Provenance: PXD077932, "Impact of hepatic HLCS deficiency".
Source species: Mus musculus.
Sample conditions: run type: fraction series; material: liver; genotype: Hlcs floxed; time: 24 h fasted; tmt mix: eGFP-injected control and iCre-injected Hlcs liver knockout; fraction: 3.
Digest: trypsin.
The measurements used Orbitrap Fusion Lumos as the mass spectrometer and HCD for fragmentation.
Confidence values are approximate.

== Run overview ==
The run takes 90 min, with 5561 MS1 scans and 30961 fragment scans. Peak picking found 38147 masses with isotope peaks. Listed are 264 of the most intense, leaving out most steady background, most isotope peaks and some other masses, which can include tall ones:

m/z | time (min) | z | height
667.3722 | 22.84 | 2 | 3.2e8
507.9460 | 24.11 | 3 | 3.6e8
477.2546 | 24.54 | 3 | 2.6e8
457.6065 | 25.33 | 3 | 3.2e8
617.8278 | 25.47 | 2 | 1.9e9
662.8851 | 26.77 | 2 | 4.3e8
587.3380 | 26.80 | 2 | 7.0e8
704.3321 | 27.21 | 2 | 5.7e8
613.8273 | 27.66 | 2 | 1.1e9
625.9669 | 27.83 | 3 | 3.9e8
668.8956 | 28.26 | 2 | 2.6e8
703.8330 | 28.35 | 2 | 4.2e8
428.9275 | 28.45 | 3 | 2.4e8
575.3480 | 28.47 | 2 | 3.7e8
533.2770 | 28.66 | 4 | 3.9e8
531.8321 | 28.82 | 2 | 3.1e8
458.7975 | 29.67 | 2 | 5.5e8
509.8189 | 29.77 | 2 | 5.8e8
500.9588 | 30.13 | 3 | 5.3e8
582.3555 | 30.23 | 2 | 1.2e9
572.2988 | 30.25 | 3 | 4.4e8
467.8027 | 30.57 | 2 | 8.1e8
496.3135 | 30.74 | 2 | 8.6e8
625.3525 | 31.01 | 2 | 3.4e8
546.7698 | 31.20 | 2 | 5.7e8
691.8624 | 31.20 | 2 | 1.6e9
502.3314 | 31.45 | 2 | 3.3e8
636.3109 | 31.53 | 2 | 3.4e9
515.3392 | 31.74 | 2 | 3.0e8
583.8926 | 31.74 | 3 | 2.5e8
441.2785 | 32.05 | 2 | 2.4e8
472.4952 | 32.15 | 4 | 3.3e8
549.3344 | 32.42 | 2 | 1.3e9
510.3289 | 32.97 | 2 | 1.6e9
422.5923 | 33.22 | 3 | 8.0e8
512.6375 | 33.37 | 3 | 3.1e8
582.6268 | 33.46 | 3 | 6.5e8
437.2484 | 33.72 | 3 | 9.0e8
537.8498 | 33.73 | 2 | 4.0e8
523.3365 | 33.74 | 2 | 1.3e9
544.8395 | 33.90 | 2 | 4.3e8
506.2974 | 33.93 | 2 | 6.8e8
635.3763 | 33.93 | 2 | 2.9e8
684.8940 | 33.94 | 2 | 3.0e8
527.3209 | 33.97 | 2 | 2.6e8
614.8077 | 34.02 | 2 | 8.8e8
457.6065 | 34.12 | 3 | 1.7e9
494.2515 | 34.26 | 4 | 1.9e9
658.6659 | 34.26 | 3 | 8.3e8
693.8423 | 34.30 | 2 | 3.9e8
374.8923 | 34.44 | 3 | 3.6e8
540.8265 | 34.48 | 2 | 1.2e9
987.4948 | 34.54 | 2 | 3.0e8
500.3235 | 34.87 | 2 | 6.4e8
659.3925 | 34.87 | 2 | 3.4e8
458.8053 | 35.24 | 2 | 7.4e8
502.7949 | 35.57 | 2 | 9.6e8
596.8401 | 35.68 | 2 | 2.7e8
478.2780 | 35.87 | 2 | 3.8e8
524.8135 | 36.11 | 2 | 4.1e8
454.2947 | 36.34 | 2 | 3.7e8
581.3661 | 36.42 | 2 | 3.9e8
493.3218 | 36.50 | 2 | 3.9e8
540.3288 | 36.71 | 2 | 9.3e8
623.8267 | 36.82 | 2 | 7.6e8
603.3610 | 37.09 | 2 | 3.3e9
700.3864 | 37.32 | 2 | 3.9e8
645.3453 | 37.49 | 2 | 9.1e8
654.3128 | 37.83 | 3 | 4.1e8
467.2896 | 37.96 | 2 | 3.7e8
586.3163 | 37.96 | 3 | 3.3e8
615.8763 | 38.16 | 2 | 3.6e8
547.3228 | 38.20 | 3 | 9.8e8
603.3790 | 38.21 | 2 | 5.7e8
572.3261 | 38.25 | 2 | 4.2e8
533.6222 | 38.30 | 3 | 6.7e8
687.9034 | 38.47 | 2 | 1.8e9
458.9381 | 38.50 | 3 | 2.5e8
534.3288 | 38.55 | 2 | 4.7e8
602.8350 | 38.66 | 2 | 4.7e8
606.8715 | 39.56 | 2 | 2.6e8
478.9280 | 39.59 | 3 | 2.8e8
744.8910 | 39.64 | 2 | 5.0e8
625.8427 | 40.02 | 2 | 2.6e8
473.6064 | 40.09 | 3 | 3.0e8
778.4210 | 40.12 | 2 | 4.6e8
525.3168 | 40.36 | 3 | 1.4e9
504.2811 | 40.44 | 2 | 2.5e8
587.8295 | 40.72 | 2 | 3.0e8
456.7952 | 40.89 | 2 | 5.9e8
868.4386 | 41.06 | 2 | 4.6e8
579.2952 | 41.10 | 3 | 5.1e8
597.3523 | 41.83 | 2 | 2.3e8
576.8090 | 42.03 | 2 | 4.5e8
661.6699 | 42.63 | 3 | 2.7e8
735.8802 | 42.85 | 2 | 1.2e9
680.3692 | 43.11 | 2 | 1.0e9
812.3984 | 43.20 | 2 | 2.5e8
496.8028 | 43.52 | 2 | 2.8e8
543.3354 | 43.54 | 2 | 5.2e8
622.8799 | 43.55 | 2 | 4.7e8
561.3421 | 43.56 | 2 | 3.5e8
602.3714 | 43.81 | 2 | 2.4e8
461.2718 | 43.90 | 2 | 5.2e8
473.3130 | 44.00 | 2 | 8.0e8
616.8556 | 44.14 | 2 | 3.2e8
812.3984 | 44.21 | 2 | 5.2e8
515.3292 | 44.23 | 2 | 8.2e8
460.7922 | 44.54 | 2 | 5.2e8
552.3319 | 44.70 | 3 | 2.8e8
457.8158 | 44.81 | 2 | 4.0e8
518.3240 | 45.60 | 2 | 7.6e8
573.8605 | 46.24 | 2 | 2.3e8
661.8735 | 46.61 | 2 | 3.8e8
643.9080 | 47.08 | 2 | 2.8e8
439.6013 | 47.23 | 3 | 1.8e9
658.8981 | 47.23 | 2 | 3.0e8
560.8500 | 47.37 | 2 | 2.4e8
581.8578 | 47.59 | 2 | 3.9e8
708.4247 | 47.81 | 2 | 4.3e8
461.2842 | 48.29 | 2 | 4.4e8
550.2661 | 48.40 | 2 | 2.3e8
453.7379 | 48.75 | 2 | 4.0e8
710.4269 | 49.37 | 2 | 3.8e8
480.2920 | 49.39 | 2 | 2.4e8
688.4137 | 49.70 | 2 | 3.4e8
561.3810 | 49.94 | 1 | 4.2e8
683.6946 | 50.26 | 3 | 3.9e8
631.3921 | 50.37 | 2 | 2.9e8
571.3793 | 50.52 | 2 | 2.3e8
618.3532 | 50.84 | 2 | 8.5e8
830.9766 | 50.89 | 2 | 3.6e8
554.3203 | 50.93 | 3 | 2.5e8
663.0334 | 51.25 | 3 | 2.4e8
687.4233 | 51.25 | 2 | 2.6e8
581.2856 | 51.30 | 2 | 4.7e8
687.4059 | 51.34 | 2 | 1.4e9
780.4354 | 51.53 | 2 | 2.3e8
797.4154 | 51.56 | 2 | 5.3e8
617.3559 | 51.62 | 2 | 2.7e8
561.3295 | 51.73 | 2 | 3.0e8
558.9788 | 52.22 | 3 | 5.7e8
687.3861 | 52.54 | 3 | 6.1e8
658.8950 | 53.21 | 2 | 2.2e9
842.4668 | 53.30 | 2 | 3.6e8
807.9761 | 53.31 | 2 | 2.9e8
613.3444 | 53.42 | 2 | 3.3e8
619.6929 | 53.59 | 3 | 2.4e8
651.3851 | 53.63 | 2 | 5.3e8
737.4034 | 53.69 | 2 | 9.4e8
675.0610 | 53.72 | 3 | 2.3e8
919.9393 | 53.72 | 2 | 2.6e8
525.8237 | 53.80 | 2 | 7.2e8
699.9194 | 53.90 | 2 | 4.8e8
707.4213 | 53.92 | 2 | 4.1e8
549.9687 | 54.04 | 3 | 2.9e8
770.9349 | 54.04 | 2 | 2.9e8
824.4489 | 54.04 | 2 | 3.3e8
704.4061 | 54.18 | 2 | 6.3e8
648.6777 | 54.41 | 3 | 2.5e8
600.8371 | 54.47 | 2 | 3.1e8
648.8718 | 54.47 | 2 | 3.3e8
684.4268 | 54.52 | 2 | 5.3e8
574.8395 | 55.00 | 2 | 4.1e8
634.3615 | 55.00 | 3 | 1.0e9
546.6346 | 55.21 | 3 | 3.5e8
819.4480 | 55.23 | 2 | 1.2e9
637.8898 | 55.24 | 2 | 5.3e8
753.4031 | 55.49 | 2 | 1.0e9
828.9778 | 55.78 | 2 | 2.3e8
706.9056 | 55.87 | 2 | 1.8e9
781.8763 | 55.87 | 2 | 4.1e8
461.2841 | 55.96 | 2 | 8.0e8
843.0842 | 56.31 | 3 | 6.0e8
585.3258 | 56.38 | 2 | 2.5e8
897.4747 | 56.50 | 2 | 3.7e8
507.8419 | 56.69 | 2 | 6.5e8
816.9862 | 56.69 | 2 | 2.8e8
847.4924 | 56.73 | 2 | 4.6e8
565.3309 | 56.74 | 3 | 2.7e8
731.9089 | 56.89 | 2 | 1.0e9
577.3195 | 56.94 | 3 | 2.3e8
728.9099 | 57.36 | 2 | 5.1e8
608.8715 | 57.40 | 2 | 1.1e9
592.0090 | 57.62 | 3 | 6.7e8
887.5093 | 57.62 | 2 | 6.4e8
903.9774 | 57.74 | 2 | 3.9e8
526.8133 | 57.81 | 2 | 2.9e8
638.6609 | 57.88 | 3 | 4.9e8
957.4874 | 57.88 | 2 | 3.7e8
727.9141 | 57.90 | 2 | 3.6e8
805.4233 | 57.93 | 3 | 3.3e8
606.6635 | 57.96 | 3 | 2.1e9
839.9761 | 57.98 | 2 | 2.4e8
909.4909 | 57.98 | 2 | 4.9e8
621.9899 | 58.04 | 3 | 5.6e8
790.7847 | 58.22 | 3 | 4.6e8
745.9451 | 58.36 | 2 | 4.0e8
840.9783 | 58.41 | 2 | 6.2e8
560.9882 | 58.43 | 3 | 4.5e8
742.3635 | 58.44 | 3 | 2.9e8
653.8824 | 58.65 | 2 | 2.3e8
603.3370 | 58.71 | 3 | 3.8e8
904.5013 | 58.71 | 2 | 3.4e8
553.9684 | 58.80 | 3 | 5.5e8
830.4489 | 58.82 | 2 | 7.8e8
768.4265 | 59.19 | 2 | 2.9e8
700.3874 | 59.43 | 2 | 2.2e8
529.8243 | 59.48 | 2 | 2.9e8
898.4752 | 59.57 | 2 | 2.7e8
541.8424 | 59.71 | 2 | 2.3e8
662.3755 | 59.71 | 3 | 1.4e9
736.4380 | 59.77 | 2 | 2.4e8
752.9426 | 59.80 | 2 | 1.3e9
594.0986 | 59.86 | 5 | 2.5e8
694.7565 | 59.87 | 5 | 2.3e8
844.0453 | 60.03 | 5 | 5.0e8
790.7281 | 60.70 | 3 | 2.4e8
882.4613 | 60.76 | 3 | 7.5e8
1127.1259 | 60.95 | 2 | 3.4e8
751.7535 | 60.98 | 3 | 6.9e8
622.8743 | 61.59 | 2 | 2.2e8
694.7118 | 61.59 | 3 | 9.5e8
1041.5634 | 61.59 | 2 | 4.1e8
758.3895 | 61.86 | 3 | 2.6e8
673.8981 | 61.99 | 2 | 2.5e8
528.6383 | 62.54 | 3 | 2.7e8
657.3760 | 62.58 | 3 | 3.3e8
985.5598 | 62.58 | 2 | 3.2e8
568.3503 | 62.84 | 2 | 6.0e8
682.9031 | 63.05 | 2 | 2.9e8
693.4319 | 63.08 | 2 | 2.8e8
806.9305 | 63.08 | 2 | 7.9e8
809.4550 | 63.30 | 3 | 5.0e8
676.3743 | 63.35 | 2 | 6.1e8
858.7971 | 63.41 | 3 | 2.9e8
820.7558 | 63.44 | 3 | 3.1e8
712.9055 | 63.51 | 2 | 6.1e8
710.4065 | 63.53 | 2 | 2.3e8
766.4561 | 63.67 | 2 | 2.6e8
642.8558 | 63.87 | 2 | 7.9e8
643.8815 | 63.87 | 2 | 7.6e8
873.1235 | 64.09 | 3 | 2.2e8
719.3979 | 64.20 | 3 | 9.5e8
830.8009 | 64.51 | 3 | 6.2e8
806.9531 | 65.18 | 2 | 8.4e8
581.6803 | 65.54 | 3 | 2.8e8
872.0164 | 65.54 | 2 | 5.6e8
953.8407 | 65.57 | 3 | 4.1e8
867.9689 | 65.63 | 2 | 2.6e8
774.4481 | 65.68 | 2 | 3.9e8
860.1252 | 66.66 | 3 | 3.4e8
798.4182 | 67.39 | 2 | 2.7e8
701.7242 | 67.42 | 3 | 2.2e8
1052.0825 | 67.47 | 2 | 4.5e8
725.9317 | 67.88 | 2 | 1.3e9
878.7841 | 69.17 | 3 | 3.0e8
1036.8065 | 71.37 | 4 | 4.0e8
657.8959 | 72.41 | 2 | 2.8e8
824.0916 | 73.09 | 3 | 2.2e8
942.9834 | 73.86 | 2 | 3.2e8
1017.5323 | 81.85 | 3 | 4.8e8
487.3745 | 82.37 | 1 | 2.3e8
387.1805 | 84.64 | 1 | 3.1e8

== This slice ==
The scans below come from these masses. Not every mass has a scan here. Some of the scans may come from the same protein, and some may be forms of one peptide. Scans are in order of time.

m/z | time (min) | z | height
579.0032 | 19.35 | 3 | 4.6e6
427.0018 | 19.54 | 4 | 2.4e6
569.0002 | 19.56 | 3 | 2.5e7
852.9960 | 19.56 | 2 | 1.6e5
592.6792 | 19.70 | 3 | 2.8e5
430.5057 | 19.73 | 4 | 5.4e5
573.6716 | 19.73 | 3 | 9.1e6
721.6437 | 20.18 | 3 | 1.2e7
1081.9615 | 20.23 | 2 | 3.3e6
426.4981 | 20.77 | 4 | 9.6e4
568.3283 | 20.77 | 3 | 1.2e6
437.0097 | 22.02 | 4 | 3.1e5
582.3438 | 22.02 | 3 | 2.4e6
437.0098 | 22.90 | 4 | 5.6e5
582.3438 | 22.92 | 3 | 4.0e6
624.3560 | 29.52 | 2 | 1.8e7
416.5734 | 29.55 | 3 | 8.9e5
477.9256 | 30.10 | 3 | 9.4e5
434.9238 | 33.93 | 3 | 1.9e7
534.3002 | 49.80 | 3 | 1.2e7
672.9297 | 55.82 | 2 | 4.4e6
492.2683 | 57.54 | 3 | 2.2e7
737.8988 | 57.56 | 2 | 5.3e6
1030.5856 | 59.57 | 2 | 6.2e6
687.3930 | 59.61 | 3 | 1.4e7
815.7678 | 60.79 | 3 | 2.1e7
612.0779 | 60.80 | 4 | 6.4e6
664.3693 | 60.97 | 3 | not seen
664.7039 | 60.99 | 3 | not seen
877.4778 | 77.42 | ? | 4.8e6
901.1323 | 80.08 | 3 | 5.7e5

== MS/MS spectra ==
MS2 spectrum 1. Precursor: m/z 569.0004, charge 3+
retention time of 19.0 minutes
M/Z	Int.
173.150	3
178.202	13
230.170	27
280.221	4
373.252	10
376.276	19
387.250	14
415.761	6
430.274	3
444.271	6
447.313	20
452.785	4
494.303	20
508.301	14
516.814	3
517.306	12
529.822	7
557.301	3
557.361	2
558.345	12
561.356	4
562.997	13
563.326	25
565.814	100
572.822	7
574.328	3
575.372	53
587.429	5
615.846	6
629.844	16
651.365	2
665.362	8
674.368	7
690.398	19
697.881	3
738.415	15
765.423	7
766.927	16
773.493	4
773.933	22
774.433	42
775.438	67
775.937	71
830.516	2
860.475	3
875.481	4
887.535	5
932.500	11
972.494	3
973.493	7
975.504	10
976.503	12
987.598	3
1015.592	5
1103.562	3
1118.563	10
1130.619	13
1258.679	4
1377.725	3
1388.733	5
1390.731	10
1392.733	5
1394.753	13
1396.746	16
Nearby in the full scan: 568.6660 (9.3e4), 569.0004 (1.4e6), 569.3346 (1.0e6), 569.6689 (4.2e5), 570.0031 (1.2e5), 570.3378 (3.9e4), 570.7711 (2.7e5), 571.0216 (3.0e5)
Call: (tmt)-K(tmt)GEGGQN(deam)QAK(tmt) (firm, 99%)
Protein: Ribosome-binding protein 1 (Rrbp1, Q99PL5)
Fragment matches:
565.814  b_7++
575.372  y_3
230.170  cleaved tag
563.326  prec-NH3+++
447.313  y_2
690.398  y_4
376.276  y_1
629.844  b_8++
387.250  b_3++
508.301  b_6++
1130.619  b_7
562.997  prec-H2O+++
558.345  y_3-NH3
932.500  y_7
1118.563  y_9
665.362  b_9++
415.761  b_4++
444.271  b_5++
587.429  b_1
1015.592  b_6
887.535  b_5
875.481  y_6
773.493  b_3
1258.679  b_8
557.301  b_7-NH3++
987.598  a_6
557.361  y_3-H2O
830.516  b_4

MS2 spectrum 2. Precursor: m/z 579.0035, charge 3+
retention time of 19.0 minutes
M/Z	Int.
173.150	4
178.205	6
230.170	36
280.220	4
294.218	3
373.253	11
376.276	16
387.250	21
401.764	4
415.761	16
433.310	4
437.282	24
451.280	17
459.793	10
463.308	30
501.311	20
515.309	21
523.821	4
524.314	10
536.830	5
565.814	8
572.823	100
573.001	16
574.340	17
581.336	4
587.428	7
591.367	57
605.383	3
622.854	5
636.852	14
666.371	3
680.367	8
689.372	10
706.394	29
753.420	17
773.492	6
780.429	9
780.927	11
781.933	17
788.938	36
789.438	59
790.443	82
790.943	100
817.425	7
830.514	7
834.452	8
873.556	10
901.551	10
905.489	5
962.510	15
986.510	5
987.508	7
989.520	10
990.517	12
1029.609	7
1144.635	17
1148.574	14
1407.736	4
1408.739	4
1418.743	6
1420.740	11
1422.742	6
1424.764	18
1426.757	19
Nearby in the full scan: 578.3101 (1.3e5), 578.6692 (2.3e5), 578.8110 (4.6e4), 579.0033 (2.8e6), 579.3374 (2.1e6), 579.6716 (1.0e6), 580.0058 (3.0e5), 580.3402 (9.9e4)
Call: (tmt)-K(tmt)GEGAQN(deam)QSK(tmt) (firm, 99%)
Protein: Ribosome-binding protein 1 (Rrbp1, Q99PL5)
Fragment matches:
572.823  b_7++
591.367  y_3
230.170  cleaved tag
463.308  y_2
706.394  y_4
387.250  b_3++
515.309  b_6++
574.340  y_3-NH3
1144.635  b_7
451.280  b_5++
376.276  y_1
573.001  prec-H2O+++
415.761  b_4++
962.510  y_7
1148.574  y_9
636.852  b_8++
689.372  y_4-NH3
873.556  a_5
901.551  b_5
834.452  y_5
680.367  b_9++
1029.609  b_6
587.428  b_1
830.514  b_4
817.425  y_5-NH3
773.492  b_3
905.489  y_6
294.218  b_1++

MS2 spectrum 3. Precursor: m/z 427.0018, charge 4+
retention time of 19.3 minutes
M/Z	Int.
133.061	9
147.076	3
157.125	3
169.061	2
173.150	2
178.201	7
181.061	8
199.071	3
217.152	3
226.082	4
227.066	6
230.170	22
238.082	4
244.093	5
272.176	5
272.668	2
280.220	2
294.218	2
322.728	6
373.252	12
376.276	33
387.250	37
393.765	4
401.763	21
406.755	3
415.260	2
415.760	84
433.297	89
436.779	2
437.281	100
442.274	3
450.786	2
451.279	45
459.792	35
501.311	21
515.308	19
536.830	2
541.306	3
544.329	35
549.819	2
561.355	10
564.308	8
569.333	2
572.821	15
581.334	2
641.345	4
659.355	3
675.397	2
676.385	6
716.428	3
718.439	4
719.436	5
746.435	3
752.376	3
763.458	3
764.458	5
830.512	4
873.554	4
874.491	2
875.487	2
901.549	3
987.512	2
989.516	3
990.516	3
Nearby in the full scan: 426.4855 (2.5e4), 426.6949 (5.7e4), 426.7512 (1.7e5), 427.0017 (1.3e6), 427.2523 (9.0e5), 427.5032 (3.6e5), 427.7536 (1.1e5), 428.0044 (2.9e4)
Call: (tmt)-K(tmt)GEGAQN(deam)QGK(tmt) (firm, 99%)
Protein: Ribosome-binding protein 1 (Rrbp1, Q99PL5)
Fragment matches:
433.297  y_2
415.760  b_4++
451.279  b_5++
387.250  b_3++
544.329  y_3-NH3
376.276  y_1
230.170  cleaved tag
515.308  b_6++
572.821  b_7++
561.355  y_3
564.308  b_7-NH3++
676.385  y_4
322.728  b_2++
244.093  int. QN(deam)
873.554  a_5
830.512  b_4
901.549  b_5
406.755  b_4-H2O++
217.152  y_2++
659.355  y_4-NH3
442.274  b_5-H2O++
294.218  b_1++
272.668  y_3-NH3++

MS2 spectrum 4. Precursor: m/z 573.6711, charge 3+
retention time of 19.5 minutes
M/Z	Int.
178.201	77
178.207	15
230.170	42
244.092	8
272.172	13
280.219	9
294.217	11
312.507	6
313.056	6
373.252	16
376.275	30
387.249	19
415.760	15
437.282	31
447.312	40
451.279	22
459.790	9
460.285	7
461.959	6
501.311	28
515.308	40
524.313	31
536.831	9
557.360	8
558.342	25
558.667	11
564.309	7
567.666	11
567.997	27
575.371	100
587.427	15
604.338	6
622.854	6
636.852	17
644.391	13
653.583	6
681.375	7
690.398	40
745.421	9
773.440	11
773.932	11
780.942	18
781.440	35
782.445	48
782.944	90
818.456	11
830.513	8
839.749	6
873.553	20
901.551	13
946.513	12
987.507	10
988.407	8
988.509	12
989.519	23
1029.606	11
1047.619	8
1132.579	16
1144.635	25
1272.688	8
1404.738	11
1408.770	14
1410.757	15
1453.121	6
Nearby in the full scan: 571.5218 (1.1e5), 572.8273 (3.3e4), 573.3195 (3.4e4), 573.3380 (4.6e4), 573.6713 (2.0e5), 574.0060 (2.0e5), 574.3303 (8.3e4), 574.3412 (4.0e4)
Call: (tmt)-K(tmt)GEGAQN(deam)QAK(tmt) (firm, 99%)
Protein: Ribosome-binding protein 1 (Rrbp1, Q99PL5)
Fragment matches:
575.371  y_3
230.170  cleaved tag
690.398  y_4
515.308  b_6++
447.312  y_2
376.275  y_1
567.997  prec-NH3+++
1144.635  b_7
558.342  y_3-NH3
451.279  b_5++
873.553  a_5
387.249  b_3++
636.852  b_8++
1132.579  y_9
415.760  b_4++
587.427  b_1
901.551  b_5
946.513  y_7
294.217  b_1++
1029.606  b_6
567.666  prec-H2O+++
818.456  y_5
1272.688  b_8
244.092  int. QN(deam)
830.513  b_4
557.360  y_3-H2O
564.309  b_7-NH3++

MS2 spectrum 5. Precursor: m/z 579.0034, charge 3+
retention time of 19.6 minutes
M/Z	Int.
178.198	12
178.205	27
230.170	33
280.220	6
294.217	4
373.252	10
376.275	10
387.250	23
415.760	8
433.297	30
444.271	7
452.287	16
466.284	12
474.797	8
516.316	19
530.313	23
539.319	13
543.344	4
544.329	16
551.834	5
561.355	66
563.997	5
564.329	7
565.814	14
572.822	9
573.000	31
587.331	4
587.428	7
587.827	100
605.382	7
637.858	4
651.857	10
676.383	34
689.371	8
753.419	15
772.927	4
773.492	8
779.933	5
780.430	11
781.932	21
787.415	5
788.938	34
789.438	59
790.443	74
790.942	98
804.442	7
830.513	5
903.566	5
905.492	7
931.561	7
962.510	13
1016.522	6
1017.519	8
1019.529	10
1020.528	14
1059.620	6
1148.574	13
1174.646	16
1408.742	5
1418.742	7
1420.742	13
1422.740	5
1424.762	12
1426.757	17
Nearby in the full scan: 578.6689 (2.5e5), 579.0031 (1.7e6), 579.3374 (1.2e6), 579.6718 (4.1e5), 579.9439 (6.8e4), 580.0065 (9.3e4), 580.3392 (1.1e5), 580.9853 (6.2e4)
Call: (tmt)-K(tmt)GEGTQN(deam)QGK(tmt) (firm, 99%)
Protein: Ribosome-binding protein 1 (Rrbp1, Q99PL5)
Fragment matches:
587.827  b_7++
561.355  y_3
676.383  y_4
230.170  cleaved tag
573.000  prec-H2O+++
433.297  y_2
530.313  b_6++
387.250  b_3++
544.329  y_3-NH3
1174.646  b_7
1148.574  y_9
962.510  y_7
466.284  b_5++
651.857  b_8++
376.275  y_1
773.492  b_3
415.760  b_4++
804.442  y_5
587.428  b_1
931.561  b_5
905.492  y_6
1059.620  b_6
903.566  a_5
787.415  y_5-NH3
830.513  b_4
543.344  y_3-H2O
294.217  b_1++

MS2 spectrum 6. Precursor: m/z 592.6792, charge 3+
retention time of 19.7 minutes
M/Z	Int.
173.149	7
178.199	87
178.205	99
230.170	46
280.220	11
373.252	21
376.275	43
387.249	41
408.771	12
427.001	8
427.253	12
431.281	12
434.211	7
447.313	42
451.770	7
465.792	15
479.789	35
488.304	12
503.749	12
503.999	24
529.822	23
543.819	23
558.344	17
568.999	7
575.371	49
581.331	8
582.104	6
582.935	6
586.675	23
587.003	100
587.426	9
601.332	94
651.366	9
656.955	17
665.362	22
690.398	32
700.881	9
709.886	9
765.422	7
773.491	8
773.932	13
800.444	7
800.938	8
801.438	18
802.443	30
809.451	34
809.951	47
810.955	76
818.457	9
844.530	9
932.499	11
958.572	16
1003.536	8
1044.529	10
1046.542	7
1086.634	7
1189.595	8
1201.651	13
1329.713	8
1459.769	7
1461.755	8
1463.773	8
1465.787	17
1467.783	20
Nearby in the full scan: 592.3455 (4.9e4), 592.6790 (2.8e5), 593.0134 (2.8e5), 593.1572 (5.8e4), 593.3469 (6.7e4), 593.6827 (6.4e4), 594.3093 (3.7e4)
Call: (tmt)-K(tmt)GEANQN(deam)QAK(tmt) (firm, 99%)
Protein: Ribosome-binding protein 1 (Rrbp1, Q99PL5)
Fragment matches:
587.003  prec-NH3+++
601.332  b_7++
575.371  y_3
230.170  cleaved tag
376.275  y_1
447.313  y_2
387.249  b_3++
479.789  b_5++
690.398  y_4
543.819  b_6++
586.675  prec-H2O+++
665.362  b_8++
558.344  y_3-NH3
958.572  b_5
1201.651  b_7
932.499  y_6
818.457  y_5
587.426  b_1
844.530  b_4
700.881  b_9++
1329.713  b_8
1003.536  y_7
773.491  b_3
1189.595  y_9
1086.634  b_6

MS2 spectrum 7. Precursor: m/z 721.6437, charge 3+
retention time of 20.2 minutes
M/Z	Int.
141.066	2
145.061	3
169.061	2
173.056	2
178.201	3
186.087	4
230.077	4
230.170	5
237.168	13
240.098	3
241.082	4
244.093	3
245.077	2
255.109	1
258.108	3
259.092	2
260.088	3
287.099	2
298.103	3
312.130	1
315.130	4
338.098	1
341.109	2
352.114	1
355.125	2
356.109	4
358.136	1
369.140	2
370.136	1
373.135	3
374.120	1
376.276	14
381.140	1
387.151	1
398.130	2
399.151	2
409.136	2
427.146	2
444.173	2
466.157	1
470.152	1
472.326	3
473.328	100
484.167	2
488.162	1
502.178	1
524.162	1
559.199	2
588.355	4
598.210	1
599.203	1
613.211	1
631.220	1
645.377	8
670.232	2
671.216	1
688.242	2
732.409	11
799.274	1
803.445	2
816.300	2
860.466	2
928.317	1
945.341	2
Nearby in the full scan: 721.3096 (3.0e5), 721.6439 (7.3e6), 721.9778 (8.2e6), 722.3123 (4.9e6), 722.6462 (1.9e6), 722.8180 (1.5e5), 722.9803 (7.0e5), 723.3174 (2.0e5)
Call: ANEEDEQEEGGDGASGDPK(tmt) (firm, 99%)
Protein: 28 kDa heat- and acid-stable phosphoprotein (Pdap1, Q3UHX2)
Fragment matches:
473.328  y_2
376.276  y_1
237.168  y_2++
732.409  y_5
645.377  y_4
230.170  cleaved tag
186.087  b_2
588.355  y_3
315.130  b_3
241.082  int. EE-H2O
356.109  int. EED-H2O
230.077  int. GGD
260.088  int. SGD
244.093  int. NE
298.103  b_3-NH3
373.135  int. NEE
258.108  int. EQ
145.061  int. SG
240.098  int. EQ-H2O
688.242  b_6
245.077  int. ED
355.125  int. NEE-H2O
444.173  b_4
559.199  b_5
860.466  y_7
287.099  int. GGDG
169.061  b_2-NH3
259.092  int. EE
173.056  int. GD
945.341  b_8
816.300  b_7
670.232  b_6-H2O
803.445  y_6
369.140  int. EQE-H2O
427.146  b_4-NH3
488.162  int. NEED
671.216  b_6-NH3
387.151  int. EQE
502.178  int. EDEQ
928.317  b_8-NH3
374.120  int. EED
799.274  b_7-NH3

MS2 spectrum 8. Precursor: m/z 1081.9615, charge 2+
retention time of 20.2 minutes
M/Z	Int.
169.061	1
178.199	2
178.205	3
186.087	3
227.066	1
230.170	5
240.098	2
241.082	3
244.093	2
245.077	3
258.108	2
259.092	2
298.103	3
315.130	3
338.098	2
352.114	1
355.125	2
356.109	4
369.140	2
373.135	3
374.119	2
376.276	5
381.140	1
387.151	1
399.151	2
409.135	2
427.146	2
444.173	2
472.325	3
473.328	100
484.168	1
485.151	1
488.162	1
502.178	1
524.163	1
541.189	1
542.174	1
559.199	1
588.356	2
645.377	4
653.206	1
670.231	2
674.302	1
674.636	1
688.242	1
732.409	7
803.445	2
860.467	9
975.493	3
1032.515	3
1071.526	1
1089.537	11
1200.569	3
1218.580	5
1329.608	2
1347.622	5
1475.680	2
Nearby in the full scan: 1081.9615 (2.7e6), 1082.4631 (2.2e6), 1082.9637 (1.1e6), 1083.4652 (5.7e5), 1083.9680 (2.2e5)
Same neutral mass as scan 7, at another charge and at about the same time. Shared peaks include scan 7's b_6, y_1, y_2, y_3, y_4, y_5, y_6 and y_7.
Call: ANEEDEQEEGGDGASGDPK(tmt) (firm, 99%)
Protein: 28 kDa heat- and acid-stable phosphoprotein (Pdap1, Q3UHX2)
Fragment matches:
473.328  y_2
1089.537  y_10
860.467  y_7
732.409  y_5
1218.580  y_11
1347.622  y_12
230.170  cleaved tag
376.276  y_1
356.109  int. EED-H2O
645.377  y_4
186.087  b_2
373.135  int. NEE
1032.515  y_9
245.077  int. ED
315.130  b_3
241.082  int. EE-H2O
975.493  y_8
298.103  b_3-NH3
1200.569  y_11-H2O
244.093  int. NE
427.146  b_4-NH3
240.098  int. EQ-H2O
258.108  int. EQ
803.445  y_6
588.356  y_3
444.173  b_4
355.125  int. NEE-H2O
374.119  int. EED
1329.608  y_12-H2O
1475.680  y_13
670.231  b_6-H2O
259.092  int. EE
369.140  int. EQE-H2O
559.199  b_5
688.242  b_6
169.061  b_2-NH3
488.162  int. NEED
541.189  b_5-H2O
502.178  int. EDEQ
1071.526  y_10-H2O
542.174  b_5-NH3
387.151  int. EQE
227.066  int. ED-H2O

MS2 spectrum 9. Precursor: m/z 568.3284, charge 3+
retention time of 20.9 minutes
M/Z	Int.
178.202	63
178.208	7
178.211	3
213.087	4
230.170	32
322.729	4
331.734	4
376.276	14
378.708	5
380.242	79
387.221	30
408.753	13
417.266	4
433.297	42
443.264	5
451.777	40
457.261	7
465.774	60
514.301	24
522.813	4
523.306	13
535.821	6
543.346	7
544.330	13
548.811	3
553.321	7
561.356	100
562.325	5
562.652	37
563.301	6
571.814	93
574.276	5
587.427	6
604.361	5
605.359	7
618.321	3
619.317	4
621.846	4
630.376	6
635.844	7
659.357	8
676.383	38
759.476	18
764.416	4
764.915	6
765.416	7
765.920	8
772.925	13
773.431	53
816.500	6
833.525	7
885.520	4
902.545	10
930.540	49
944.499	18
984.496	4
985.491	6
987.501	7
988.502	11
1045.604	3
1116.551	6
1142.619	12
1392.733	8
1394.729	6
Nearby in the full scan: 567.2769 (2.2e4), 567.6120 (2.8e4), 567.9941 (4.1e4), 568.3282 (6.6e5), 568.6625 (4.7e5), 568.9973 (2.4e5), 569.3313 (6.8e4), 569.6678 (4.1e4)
Call: (tmt)-K(tmt)GDGNPN(deam)QGK(tmt) (firm, 99%)
Protein: Ribosome-binding protein 1 (Rrbp1, Q99PL5)
Fragment matches:
561.356  y_3
571.814  b_7++
380.242  b_3++
465.774  b_5++
773.431  y_5
930.540  b_5
433.297  y_2
676.383  y_4
562.652  prec-NH3+++
230.170  cleaved tag
387.221  y_5++
514.301  b_6++
759.476  b_3
944.499  y_7
376.276  y_1
408.753  b_4++
544.330  y_3-NH3
1142.619  b_7
902.545  a_5
659.357  y_4-NH3
543.346  y_3-H2O
457.261  b_5-NH3++
635.844  b_8++
1116.551  y_9
563.301  b_7-NH3++
587.427  b_1
816.500  b_4
562.325  prec-H2O+++
378.708  y_5-NH3++
213.087  int. PN(deam)
322.729  b_2++

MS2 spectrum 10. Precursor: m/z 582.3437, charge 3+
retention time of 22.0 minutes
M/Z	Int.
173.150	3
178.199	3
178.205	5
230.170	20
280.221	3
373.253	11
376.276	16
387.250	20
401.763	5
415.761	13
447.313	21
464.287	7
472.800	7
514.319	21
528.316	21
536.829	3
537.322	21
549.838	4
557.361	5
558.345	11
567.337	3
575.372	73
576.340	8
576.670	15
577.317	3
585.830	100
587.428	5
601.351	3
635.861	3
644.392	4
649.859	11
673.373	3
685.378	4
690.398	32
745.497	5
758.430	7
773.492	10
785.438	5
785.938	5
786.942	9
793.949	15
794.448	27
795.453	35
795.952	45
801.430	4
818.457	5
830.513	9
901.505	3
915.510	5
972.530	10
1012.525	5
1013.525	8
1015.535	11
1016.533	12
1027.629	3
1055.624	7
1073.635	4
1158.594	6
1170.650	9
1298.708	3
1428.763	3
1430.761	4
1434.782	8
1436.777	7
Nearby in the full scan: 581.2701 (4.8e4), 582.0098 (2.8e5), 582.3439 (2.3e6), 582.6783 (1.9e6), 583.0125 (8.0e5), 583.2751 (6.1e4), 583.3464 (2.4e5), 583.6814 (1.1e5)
Call: (tmt)-K(tmt)GEGPQN(deam)QAK(tmt) (firm, 99%)
Protein: Ribosome-binding protein 1 (Rrbp1, Q99PL5)
Fragment matches:
585.830  b_7++
575.372  y_3
690.398  y_4
447.313  y_2
528.316  b_6++
230.170  cleaved tag
387.250  b_3++
376.276  y_1
576.670  prec-NH3+++
415.761  b_4++
649.859  b_8++
558.345  y_3-NH3
773.492  b_3
972.530  y_7
830.513  b_4
1170.650  b_7
576.340  prec-H2O+++
464.287  b_5++
1055.624  b_6
1158.594  y_9
587.428  b_1
915.510  y_6
818.457  y_5
745.497  a_3
557.361  y_3-H2O
801.430  y_5-NH3
685.378  b_9++
673.373  y_4-NH3
577.317  b_7-NH3++
1027.629  a_6
1298.708  b_8

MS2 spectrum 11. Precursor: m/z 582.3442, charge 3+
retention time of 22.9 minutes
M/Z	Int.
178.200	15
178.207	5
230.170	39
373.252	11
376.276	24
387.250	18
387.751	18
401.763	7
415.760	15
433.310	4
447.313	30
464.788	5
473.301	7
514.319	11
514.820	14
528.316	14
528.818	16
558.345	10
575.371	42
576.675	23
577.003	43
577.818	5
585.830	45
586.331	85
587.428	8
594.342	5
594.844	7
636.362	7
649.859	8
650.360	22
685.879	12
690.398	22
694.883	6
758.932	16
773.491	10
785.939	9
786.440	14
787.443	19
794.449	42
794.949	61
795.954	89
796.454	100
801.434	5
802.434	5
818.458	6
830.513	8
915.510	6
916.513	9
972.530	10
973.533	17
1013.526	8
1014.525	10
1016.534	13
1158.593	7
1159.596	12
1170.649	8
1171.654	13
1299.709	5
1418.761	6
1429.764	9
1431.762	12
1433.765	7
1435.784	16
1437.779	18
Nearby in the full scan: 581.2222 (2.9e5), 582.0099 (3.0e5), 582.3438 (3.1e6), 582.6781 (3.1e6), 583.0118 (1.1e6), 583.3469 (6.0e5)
The same precursor as scan 10. The peaks in common include that scan's y_1, y_2, y_3, y_4, y_5, y_6, y_7 and y_9.
Call: (tmt)-K(tmt)GEGPQN(deam)QAK(tmt) (firm, 99%)
Protein: Ribosome-binding protein 1 (Rrbp1, Q99PL5)
Fragment matches:
585.830  b_7++
575.371  y_3
230.170  cleaved tag
447.313  y_2
376.276  y_1
690.398  y_4
387.250  b_3++
528.818  b_6++ isotope
415.760  b_4++
528.316  b_6++
773.491  b_3
558.345  y_3-NH3
972.530  y_7
649.859  b_8++
1170.649  b_7
587.428  b_1
830.513  b_4
1158.593  y_9
818.458  y_5
915.510  y_6
801.434  y_5-NH3

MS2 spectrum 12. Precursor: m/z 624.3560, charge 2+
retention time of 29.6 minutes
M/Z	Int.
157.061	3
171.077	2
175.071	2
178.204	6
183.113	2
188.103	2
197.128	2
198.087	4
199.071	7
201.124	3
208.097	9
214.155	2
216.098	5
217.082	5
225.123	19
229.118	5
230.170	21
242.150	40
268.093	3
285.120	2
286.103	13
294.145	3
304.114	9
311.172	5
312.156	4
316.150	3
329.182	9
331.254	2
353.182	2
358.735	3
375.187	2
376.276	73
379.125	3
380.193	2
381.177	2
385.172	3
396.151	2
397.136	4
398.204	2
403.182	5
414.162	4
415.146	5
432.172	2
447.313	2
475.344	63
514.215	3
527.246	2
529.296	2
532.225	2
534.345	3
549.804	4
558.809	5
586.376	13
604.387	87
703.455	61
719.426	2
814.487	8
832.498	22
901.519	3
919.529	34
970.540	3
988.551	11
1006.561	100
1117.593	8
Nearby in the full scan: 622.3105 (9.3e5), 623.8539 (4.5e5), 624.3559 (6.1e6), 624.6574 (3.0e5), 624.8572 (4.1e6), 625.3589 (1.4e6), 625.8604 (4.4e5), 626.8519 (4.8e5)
Call: LQSSEVEVK(tmt) (firm, 99%)
Protein: Ribosome-binding protein 1 (Rrbp1, Q99PL5)
Fragment matches:
1006.561  y_7
604.387  y_3
376.276  y_1
475.344  y_2
703.455  y_4
242.150  b_2
919.529  y_6
832.498  y_5
230.170  cleaved tag
225.123  b_2-NH3
286.103  int. SSE-H2O
586.376  y_3-H2O
988.551  y_7-H2O
329.182  b_3
304.114  int. SSE
1117.593  y_8-NH3
814.487  y_5-H2O
199.071  int. SE-H2O
217.082  int. SE
216.098  int. QS
403.182  int. SSEV
311.172  b_3-H2O
558.809  y_8-H2O++
229.118  int. EV
198.087  int. QS-H2O
312.156  b_3-NH3
901.519  y_6-H2O
316.150  int. SEV
201.124  int. EV-CO
157.061  int. SS-H2O
432.172  int. QSSE
214.155  a_2
175.071  int. SS
398.204  b_4-H2O
527.246  b_5-H2O
188.103  int. QS-CO

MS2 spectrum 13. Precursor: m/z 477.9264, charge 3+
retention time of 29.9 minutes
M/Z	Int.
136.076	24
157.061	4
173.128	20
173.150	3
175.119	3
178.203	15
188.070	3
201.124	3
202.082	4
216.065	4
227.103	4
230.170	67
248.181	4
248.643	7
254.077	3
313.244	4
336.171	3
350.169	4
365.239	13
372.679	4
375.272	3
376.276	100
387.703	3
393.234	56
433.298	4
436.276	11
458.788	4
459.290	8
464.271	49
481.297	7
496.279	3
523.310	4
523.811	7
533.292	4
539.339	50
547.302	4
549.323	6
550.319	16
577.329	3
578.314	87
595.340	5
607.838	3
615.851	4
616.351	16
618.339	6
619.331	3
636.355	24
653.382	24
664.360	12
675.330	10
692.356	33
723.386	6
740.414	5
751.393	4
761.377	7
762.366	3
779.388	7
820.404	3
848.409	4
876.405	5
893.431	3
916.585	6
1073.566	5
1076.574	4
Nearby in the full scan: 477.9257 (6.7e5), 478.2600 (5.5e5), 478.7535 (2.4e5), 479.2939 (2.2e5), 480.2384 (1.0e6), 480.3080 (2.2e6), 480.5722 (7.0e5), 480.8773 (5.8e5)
Call: (tmt)-YANNSNYK(tmt) (firm, 99%)
Protein: Protein mago nashi homolog 2 (Magohb, Q9CQL1) (or a close relative)
Fragment matches:
376.276  y_1
578.314  b_3
230.170  cleaved tag
393.234  b_1
539.339  y_2
464.271  b_2
692.356  b_4
653.382  y_3
636.355  y_3-NH3
136.076  Y immonium
550.319  a_3
365.239  a_1
664.360  a_4
436.276  a_2
675.330  b_4-NH3
761.377  b_5-H2O
779.388  b_5
723.386  y_4-NH3
740.414  y_4
876.405  b_6-NH3
202.082  int. NS
751.393  a_5
893.431  b_6
762.366  b_5-NH3

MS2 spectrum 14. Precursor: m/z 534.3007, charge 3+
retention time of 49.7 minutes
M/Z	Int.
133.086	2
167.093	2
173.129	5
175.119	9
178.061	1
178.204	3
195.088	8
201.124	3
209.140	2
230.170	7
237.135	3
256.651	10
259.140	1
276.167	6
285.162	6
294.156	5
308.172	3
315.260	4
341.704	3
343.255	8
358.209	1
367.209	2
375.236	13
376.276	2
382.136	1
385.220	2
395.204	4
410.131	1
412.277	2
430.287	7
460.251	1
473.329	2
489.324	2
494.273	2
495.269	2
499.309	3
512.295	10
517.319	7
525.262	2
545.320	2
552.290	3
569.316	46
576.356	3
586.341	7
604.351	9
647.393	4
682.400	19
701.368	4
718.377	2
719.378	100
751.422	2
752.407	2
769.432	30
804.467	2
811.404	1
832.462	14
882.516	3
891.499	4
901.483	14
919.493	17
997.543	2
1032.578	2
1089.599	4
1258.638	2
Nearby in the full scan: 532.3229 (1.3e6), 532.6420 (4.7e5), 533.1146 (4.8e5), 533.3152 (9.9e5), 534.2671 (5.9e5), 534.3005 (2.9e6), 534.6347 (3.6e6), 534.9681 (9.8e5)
Call: (tmt)-ISSSDLSLGHVTR (firm, 99%)
Protein: Sedoheptulokinase (Shpk, Q9D5J6)
Fragment matches:
719.378  b_5
569.316  y_5
769.432  y_7
682.400  y_6
919.493  b_7
832.462  b_6
901.483  b_7-H2O
375.236  y_3
256.651  y_4++
512.295  y_4
175.119  y_1
604.351  b_4
343.255  b_1
195.088  int. GH
517.319  b_3
586.341  b_4-H2O
230.170  cleaved tag
430.287  b_2
276.167  y_2
285.162  y_5++
294.156  int. GHV
173.129  int. LS-CO
395.204  int. SLGH
1089.599  b_9
315.260  a_1
701.368  b_5-H2O
891.499  a_7
201.124  int. LS
552.290  y_5-NH3
882.516  y_8
308.172  int. LGH
499.309  b_3-H2O
237.135  int. HV
341.704  y_6++
576.356  a_4
751.422  y_7-H2O
804.467  a_6
167.093  int. GH-CO
385.220  y_7++
412.277  b_2-H2O
1258.638  y_12
209.140  int. HV-CO
495.269  y_4-NH3
752.407  y_7-NH3
1032.578  b_8
997.543  y_9
489.324  a_3
259.140  y_2-NH3
358.209  y_3-NH3

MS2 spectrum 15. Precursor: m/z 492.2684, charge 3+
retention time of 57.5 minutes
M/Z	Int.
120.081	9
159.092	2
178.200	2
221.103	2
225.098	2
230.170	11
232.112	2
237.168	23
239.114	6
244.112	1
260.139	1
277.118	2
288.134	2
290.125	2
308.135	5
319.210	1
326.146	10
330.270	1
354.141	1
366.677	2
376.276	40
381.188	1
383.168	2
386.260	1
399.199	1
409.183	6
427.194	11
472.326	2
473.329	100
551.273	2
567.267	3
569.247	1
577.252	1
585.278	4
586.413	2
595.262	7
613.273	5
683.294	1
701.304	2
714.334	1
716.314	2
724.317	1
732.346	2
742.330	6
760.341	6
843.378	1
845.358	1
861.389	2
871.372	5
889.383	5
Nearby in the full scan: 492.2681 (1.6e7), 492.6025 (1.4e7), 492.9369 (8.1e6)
Call: TSHTWFEIPK(tmt) (firm, 98%)
Protein: Sedoheptulokinase (Shpk, Q9D5J6)
Fragment matches:
473.329  y_2
376.276  y_1
237.168  y_2++
230.170  cleaved tag
427.194  b_4
326.146  b_3
120.081  F immonium
595.262  b_5-H2O
409.183  b_4-H2O
760.341  b_6
239.114  int. HT
742.330  b_6-H2O
308.135  b_3-H2O
613.273  b_5
871.372  b_7-H2O
889.383  b_7
585.278  a_5
288.134  int. TW
732.346  a_6
159.092  W immonium
225.098  int. SH
277.118  int. FE
861.389  a_7
221.103  int. HT-H2O
586.413  y_3
399.199  a_4
260.139  int. TW-CO

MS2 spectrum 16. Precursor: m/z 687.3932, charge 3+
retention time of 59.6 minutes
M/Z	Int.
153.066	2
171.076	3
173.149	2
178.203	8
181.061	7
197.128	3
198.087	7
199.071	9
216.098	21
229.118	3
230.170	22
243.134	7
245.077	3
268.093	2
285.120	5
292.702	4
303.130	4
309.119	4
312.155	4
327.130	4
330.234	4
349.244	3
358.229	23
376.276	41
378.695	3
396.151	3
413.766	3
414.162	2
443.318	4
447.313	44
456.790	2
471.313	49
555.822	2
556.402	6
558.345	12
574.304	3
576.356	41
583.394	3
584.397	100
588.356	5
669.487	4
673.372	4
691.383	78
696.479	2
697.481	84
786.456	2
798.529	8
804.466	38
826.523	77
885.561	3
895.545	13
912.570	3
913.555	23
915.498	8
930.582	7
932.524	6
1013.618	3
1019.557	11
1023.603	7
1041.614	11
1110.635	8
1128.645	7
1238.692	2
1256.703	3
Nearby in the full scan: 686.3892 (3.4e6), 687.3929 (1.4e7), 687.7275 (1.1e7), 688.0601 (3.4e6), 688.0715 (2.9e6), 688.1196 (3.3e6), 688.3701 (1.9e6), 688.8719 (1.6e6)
Call: (tmt)-QLLLESQSQLDEAK(tmt) (firm, 99%)
Protein: Ribosome-binding protein 1 (Rrbp1, Q99PL5)
Fragment matches:
584.397  b_3
697.481  b_4
691.383  y_4
826.523  b_5
471.313  b_2
447.313  y_2
576.356  y_3
376.276  y_1
804.466  y_5
913.555  b_6
358.229  b_1
230.170  cleaved tag
216.098  int. SQ
895.545  b_6-H2O
558.345  y_3-H2O
1019.557  y_7
1041.614  b_7
798.529  a_5
1110.635  b_8-H2O
915.498  y_6-NH3
1023.603  b_7-H2O
1128.645  b_8
243.134  int. LE
198.087  int. SQ-H2O
556.402  a_3
932.524  y_6
285.120  int. SQS-H2O
669.487  a_4
330.234  a_1
673.372  y_4-H2O
303.130  int. SQS
443.318  a_2
1013.618  a_7
885.561  a_6
245.077  int. DE
1256.703  b_9
229.118  int. LD
786.456  y_5-H2O
1238.692  b_9-H2O

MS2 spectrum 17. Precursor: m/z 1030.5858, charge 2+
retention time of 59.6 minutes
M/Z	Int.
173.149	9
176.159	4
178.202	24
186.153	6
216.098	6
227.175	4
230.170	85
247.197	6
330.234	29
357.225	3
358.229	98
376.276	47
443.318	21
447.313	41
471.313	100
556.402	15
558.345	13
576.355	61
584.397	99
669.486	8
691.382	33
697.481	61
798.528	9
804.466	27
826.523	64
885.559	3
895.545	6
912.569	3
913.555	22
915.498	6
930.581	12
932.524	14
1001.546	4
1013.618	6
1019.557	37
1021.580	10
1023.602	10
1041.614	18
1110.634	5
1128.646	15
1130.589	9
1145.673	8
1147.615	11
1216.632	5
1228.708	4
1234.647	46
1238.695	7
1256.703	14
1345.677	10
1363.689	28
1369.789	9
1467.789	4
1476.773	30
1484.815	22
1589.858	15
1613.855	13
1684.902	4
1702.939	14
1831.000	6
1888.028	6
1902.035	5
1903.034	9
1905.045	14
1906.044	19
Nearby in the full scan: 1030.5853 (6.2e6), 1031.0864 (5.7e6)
Same neutral mass as scan 16, at another charge and at about the same time. The peaks in common include scan 16's b_9, y_1, y_2, y_3, y_4, y_5, y_6 and y_7.
Call: (tmt)-QLLLESQSQLDEAK(tmt) (firm, 99%)
Protein: Ribosome-binding protein 1 (Rrbp1, Q99PL5)
Fragment matches:
471.313  b_2
584.397  b_3
358.229  b_1
230.170  cleaved tag
826.523  b_5
576.355  y_3
697.481  b_4
376.276  y_1
1234.647  y_9
447.313  y_2
1019.557  y_7
691.382  y_4
1476.773  y_11
330.234  a_1
1363.689  y_10
804.466  y_5
913.555  b_6
1484.815  b_11
443.318  a_2
1041.614  b_7
1128.646  b_8
1589.858  y_12
556.402  a_3
1256.703  b_9
932.524  y_6
1702.939  y_13
558.345  y_3-H2O
1613.855  b_12
1147.615  y_8
1023.602  b_7-H2O
1021.580  prec-H2O++
1345.677  y_10-H2O
1369.789  b_10
1130.589  y_8-NH3
798.528  a_5
669.486  a_4
1238.695  b_9-H2O
1013.618  a_7
915.498  y_6-NH3
895.545  b_6-H2O
216.098  int. SQ
1110.634  b_8-H2O
1216.632  y_9-H2O
1467.789  b_11-NH3
227.175  int. LL
1228.708  a_9
1684.902  b_13
1001.546  y_7-H2O
885.559  a_6

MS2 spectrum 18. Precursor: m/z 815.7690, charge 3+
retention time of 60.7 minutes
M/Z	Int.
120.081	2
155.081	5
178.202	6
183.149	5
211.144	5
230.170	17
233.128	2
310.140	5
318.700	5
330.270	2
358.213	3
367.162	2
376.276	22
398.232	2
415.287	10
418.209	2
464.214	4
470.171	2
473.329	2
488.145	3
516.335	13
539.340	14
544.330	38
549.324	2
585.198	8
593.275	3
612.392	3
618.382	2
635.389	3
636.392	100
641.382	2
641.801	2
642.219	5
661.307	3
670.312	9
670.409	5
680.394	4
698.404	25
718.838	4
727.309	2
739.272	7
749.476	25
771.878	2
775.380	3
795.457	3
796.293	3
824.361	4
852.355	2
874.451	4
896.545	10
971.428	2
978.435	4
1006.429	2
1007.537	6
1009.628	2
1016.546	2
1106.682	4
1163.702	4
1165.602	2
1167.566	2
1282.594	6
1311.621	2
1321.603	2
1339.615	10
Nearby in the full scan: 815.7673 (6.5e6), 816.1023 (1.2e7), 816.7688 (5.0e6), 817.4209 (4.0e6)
Call: K(tmt)GEPGPPDC(cam)DGPLFLPYK(tmt) (good, 95%); alternatively (tmt)-KGEPGPPDC(cam)DGPLFLPYK(tmt) (speculative, 5%)
Protein: Ribosome-binding protein 1 (Rrbp1, Q99PL5)
Fragment matches for the leading candidate:
636.392  y_3
544.330  b_3
749.476  y_4
698.404  b_5
376.276  y_1
230.170  cleaved tag
539.340  y_2
516.335  a_3
896.545  y_5
415.287  b_2
1339.615  b_11
670.312  b_11++
585.198  int. PPDC(cam)D
1007.537  b_8
1282.594  b_10
642.219  int. PPDC(cam)DG
318.700  y_3++
155.081  int. PG
211.144  int. PL
183.149  int. PL-CO
670.409  a_5
310.140  int. PPD
464.214  int. PGPPD
874.451  y_13++
718.838  b_12++
680.394  b_5-H2O
1163.702  y_8
1106.682  y_7
358.213  int. PLF
795.457  b_6
661.307  b_11-H2O++
488.145  int. PDC(cam)D
775.380  b_13++
1167.566  b_9
641.382  b_4
1009.628  y_6
330.270  a_1
641.801  b_10++
367.162  int. GPPD
120.081  F immonium
470.171  int. PPDC(cam)
618.382  y_3-H2O
398.232  b_6++
1321.603  b_11-H2O
1311.621  a_11

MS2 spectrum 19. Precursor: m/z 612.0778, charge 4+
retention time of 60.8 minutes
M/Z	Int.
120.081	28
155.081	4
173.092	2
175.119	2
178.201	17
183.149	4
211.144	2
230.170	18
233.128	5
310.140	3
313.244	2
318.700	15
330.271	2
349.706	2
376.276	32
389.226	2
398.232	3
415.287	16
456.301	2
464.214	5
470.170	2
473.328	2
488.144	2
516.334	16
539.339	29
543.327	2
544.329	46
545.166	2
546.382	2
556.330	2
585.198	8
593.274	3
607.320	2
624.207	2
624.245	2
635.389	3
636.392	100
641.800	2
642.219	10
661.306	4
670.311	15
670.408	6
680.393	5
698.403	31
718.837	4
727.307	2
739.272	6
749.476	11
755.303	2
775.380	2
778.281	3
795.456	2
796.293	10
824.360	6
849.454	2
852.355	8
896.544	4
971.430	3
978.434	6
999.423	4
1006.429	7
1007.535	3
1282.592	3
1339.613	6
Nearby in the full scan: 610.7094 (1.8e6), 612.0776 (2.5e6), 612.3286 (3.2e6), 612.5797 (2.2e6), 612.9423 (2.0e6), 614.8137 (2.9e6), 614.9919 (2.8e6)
The same neutral mass as scan 18, at another charge and at about the same time. The peaks in common include scan 18's b_12++, b_13++, y_1, y_2, y_3, y_3++, y_4 and y_5.
Call: K(tmt)GEPGPPDC(cam)DGPLFLPYK(tmt) (good, 95%)
Protein: Ribosome-binding protein 1 (Rrbp1, Q99PL5)
Fragment matches:
636.392  y_3
544.329  b_3
376.276  y_1
698.403  b_5
539.339  y_2
120.081  F immonium
230.170  cleaved tag
516.334  a_3
415.287  b_2
670.311  b_11++
318.700  y_3++
749.476  y_4
642.219  int. PPDC(cam)DG
585.198  int. PPDC(cam)D
670.408  a_5
1339.613  b_11
680.393  b_5-H2O
464.214  int. PGPPD
183.149  int. PL-CO
661.306  b_11-H2O++
896.544  y_5
718.837  b_12++
155.081  int. PG
310.140  int. PPD
398.232  b_6++
1282.592  b_10
1007.535  b_8
488.144  int. PDC(cam)D
349.706  b_5++
624.245  int. PGPPDC(cam)
211.144  int. PL
330.271  a_1
470.170  int. PPDC(cam)
641.800  b_10++
775.380  b_13++
389.226  b_6-H2O++
795.456  b_6
545.166  int. PDC(cam)DG

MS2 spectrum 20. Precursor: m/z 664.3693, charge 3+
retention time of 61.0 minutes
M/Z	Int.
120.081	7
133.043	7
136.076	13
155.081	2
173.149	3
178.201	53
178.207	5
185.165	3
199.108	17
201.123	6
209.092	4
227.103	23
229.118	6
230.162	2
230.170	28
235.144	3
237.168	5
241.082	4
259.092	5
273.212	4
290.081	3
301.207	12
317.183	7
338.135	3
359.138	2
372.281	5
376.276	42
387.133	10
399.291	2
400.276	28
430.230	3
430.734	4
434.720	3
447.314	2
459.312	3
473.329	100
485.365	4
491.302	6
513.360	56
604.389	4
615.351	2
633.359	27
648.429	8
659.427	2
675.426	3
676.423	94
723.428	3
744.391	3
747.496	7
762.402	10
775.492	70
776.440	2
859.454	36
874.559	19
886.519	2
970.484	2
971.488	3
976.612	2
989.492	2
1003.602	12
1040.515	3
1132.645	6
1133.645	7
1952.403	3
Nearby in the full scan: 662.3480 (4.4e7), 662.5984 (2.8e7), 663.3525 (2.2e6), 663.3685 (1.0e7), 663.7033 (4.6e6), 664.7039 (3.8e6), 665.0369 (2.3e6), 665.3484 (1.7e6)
Call: (tmt)-AVLYVVEEPEC(cam)PK(tmt) (firm, 99%)
Protein: Integrin beta-3 (Itgb3, O54890)
Fragment matches:
473.329  y_2
676.423  b_4
775.492  b_5
513.360  b_3
376.276  y_1
859.454  y_5
230.170  cleaved tag
400.276  b_2
633.359  y_3
227.103  int. EP
874.559  b_6
199.108  int. EP-CO
136.076  Y immonium
301.207  b_1
1003.602  b_7
762.402  y_4
387.133  int. PEC(cam)
648.429  a_4
317.183  y_3++
133.043  C(cam) immonium
747.496  a_5
1133.645  b_8 isotope
229.118  int. VE
201.123  int. VE-CO
1132.645  b_8
372.281  a_2
237.168  y_2++
259.092  int. EE
273.212  a_1
485.365  a_3
209.092  int. EP-H2O
241.082  int. EE-H2O
430.230  y_5++
290.081  int. EC(cam)
971.488  y_6-H2O isotope
744.391  y_4-H2O
970.484  y_6-H2O
615.351  y_3-H2O

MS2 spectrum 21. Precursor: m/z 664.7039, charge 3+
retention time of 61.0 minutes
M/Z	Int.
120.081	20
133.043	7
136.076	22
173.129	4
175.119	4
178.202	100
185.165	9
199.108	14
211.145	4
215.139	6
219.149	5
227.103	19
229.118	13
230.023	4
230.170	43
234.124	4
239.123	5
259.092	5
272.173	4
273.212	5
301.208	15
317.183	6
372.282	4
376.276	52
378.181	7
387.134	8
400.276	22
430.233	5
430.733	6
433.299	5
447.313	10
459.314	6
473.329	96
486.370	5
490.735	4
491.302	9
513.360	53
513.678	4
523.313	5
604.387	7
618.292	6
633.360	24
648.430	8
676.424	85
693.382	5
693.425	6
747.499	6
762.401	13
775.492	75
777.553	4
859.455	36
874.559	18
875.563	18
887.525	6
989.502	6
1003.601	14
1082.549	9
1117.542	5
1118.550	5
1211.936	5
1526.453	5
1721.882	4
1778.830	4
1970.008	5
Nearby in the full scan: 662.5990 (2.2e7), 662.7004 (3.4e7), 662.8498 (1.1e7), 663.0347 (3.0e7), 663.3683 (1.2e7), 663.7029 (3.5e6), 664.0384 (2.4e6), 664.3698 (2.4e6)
Call: (tmt)-AVLYVVEEPEC(cam)PK(tmt) via the M+1 peak (firm, 99%)
Protein: Integrin beta-3 (Itgb3, O54890)
Fragment matches:
473.329  y_2
676.424  b_4
775.492  b_5
513.360  b_3
376.276  y_1
230.170  cleaved tag
859.455  y_5
633.360  y_3
136.076  Y immonium
400.276  b_2
227.103  int. EP
875.563  b_6 isotope
874.559  b_6
301.208  b_1
1003.601  b_7
199.108  int. EP-CO
229.118  int. VE
762.401  y_4
387.134  int. PEC(cam)
648.430  a_4
133.043  C(cam) immonium
430.733  y_5++ isotope
317.183  y_3++
747.499  a_5
1118.550  y_7 isotope
273.212  a_1
259.092  int. EE
430.233  y_5++
1117.542  y_7
372.282  a_2

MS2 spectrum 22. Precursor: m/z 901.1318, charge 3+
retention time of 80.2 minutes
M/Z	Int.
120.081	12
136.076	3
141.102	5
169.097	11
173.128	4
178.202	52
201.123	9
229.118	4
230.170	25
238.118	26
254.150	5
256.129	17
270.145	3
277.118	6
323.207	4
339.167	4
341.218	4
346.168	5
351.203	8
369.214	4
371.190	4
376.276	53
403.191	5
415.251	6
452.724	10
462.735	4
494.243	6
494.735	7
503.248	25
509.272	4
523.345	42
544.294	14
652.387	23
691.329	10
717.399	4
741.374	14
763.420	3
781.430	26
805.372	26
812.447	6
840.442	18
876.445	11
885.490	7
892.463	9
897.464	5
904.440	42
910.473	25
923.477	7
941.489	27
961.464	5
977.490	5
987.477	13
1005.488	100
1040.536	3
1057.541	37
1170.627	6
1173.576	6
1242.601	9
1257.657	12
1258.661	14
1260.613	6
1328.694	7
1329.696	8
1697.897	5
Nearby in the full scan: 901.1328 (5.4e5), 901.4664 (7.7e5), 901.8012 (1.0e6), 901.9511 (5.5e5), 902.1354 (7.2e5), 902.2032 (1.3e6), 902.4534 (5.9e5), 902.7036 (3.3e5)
Call: (tmt)-ANEM(ox)NVTPASLASLFEEEFK(tmt) (firm, 99%)
Protein: Probable cysteine--tRNA ligase, mitochondrial (Cars2, Q8BYM8)
Fragment matches:
1005.488  b_7
376.276  y_1
904.440  b_6
523.345  y_2
1057.541  y_6
941.489  b_7-CH4SO
781.430  y_4
805.372  b_5
238.118  int. PAS-H2O
230.170  cleaved tag
910.473  y_5
652.387  y_3
840.442  y_13-NH3++
256.129  int. PAS
741.374  b_5-CH4SO
544.294  b_3
1258.661  y_8 isotope
987.477  b_7-H2O
120.081  F immonium
1257.657  y_8
876.445  a_6
169.097  int. PA
691.329  b_4
1242.601  b_10-H2O
892.463  y_5-H2O
201.123  int. VT
1329.696  y_9 isotope
1328.694  y_9
415.251  b_2
1173.576  b_9
1170.627  y_7
1260.613  b_10
277.118  int. FE
141.102  int. PA-CO
977.490  a_7
369.214  int. VTPA
173.128  int. VT-CO
763.420  y_4-H2O
270.145  int. TPA

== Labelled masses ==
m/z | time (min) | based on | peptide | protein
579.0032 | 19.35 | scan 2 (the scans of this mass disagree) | (tmt)-K(tmt)GEGAQN(deam)QSK(tmt) | Rrbp1
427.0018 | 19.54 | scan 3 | (tmt)-K(tmt)GEGAQN(deam)QGK(tmt) | Rrbp1
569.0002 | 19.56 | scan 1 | (tmt)-K(tmt)GEGGQN(deam)QAK(tmt) | Rrbp1
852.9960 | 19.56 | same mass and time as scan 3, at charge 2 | (tmt)-K(tmt)GEGAQN(deam)QGK(tmt) | Rrbp1
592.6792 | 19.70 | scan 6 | (tmt)-K(tmt)GEANQN(deam)QAK(tmt) | Rrbp1
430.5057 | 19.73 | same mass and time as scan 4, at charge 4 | (tmt)-K(tmt)GEGAQN(deam)QAK(tmt) | Rrbp1
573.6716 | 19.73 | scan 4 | (tmt)-K(tmt)GEGAQN(deam)QAK(tmt) | Rrbp1
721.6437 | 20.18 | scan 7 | ANEEDEQEEGGDGASGDPK(tmt) | Pdap1
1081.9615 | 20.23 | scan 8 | ANEEDEQEEGGDGASGDPK(tmt) | Pdap1
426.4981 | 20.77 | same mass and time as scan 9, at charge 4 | (tmt)-K(tmt)GDGNPN(deam)QGK(tmt) | Rrbp1
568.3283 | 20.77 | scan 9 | (tmt)-K(tmt)GDGNPN(deam)QGK(tmt) | Rrbp1
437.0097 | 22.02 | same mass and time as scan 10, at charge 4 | (tmt)-K(tmt)GEGPQN(deam)QAK(tmt) | Rrbp1
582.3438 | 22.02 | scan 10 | (tmt)-K(tmt)GEGPQN(deam)QAK(tmt) | Rrbp1
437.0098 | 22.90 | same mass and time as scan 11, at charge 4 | (tmt)-K(tmt)GEGPQN(deam)QAK(tmt) | Rrbp1
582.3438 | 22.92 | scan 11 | (tmt)-K(tmt)GEGPQN(deam)QAK(tmt) | Rrbp1
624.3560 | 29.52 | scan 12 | LQSSEVEVK(tmt) | Rrbp1
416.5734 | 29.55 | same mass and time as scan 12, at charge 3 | LQSSEVEVK(tmt) | Rrbp1
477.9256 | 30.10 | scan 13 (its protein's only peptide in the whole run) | (tmt)-YANNSNYK(tmt) | Magohb (or a close relative) (rests on one peptide)
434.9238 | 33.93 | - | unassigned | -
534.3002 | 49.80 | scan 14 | (tmt)-ISSSDLSLGHVTR | Shpk
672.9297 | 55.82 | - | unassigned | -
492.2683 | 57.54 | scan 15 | TSHTWFEIPK(tmt) | Shpk
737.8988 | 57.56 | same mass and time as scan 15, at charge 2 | TSHTWFEIPK(tmt) | Shpk
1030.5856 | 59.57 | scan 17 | (tmt)-QLLLESQSQLDEAK(tmt) | Rrbp1
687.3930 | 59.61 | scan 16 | (tmt)-QLLLESQSQLDEAK(tmt) | Rrbp1
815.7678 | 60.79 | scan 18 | K(tmt)GEPGPPDC(cam)DGPLFLPYK(tmt) (site uncertain) | Rrbp1
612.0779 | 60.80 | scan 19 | K(tmt)GEPGPPDC(cam)DGPLFLPYK(tmt) | Rrbp1
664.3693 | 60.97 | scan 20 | (tmt)-AVLYVVEEPEC(cam)PK(tmt) | Itgb3
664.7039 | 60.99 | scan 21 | (tmt)-AVLYVVEEPEC(cam)PK(tmt) via the M+1 peak | Itgb3
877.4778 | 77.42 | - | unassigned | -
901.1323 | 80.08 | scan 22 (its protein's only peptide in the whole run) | (tmt)-ANEM(ox)NVTPASLASLFEEEFK(tmt) | Cars2 (rests on one peptide)

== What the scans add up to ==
- Scans 1, 2, 3, 4, 5, 6, 9, 10, 11, 12, 16, 17, 18 and 19: 11 peptides of Ribosome-binding protein 1 (Rrbp1, Q99PL5). These scans cover residues 210-229, 260-269, 320-329, 391-400, 662-671, 712-731, 837-854, 1125-1133 and 1427-1440 of its 1605 residues.
- Scans 14 and 15: 2 peptides of Sedoheptulokinase (Shpk, Q9D5J6). These scans cover residues 238-247 and 386-398 of its 476 residues.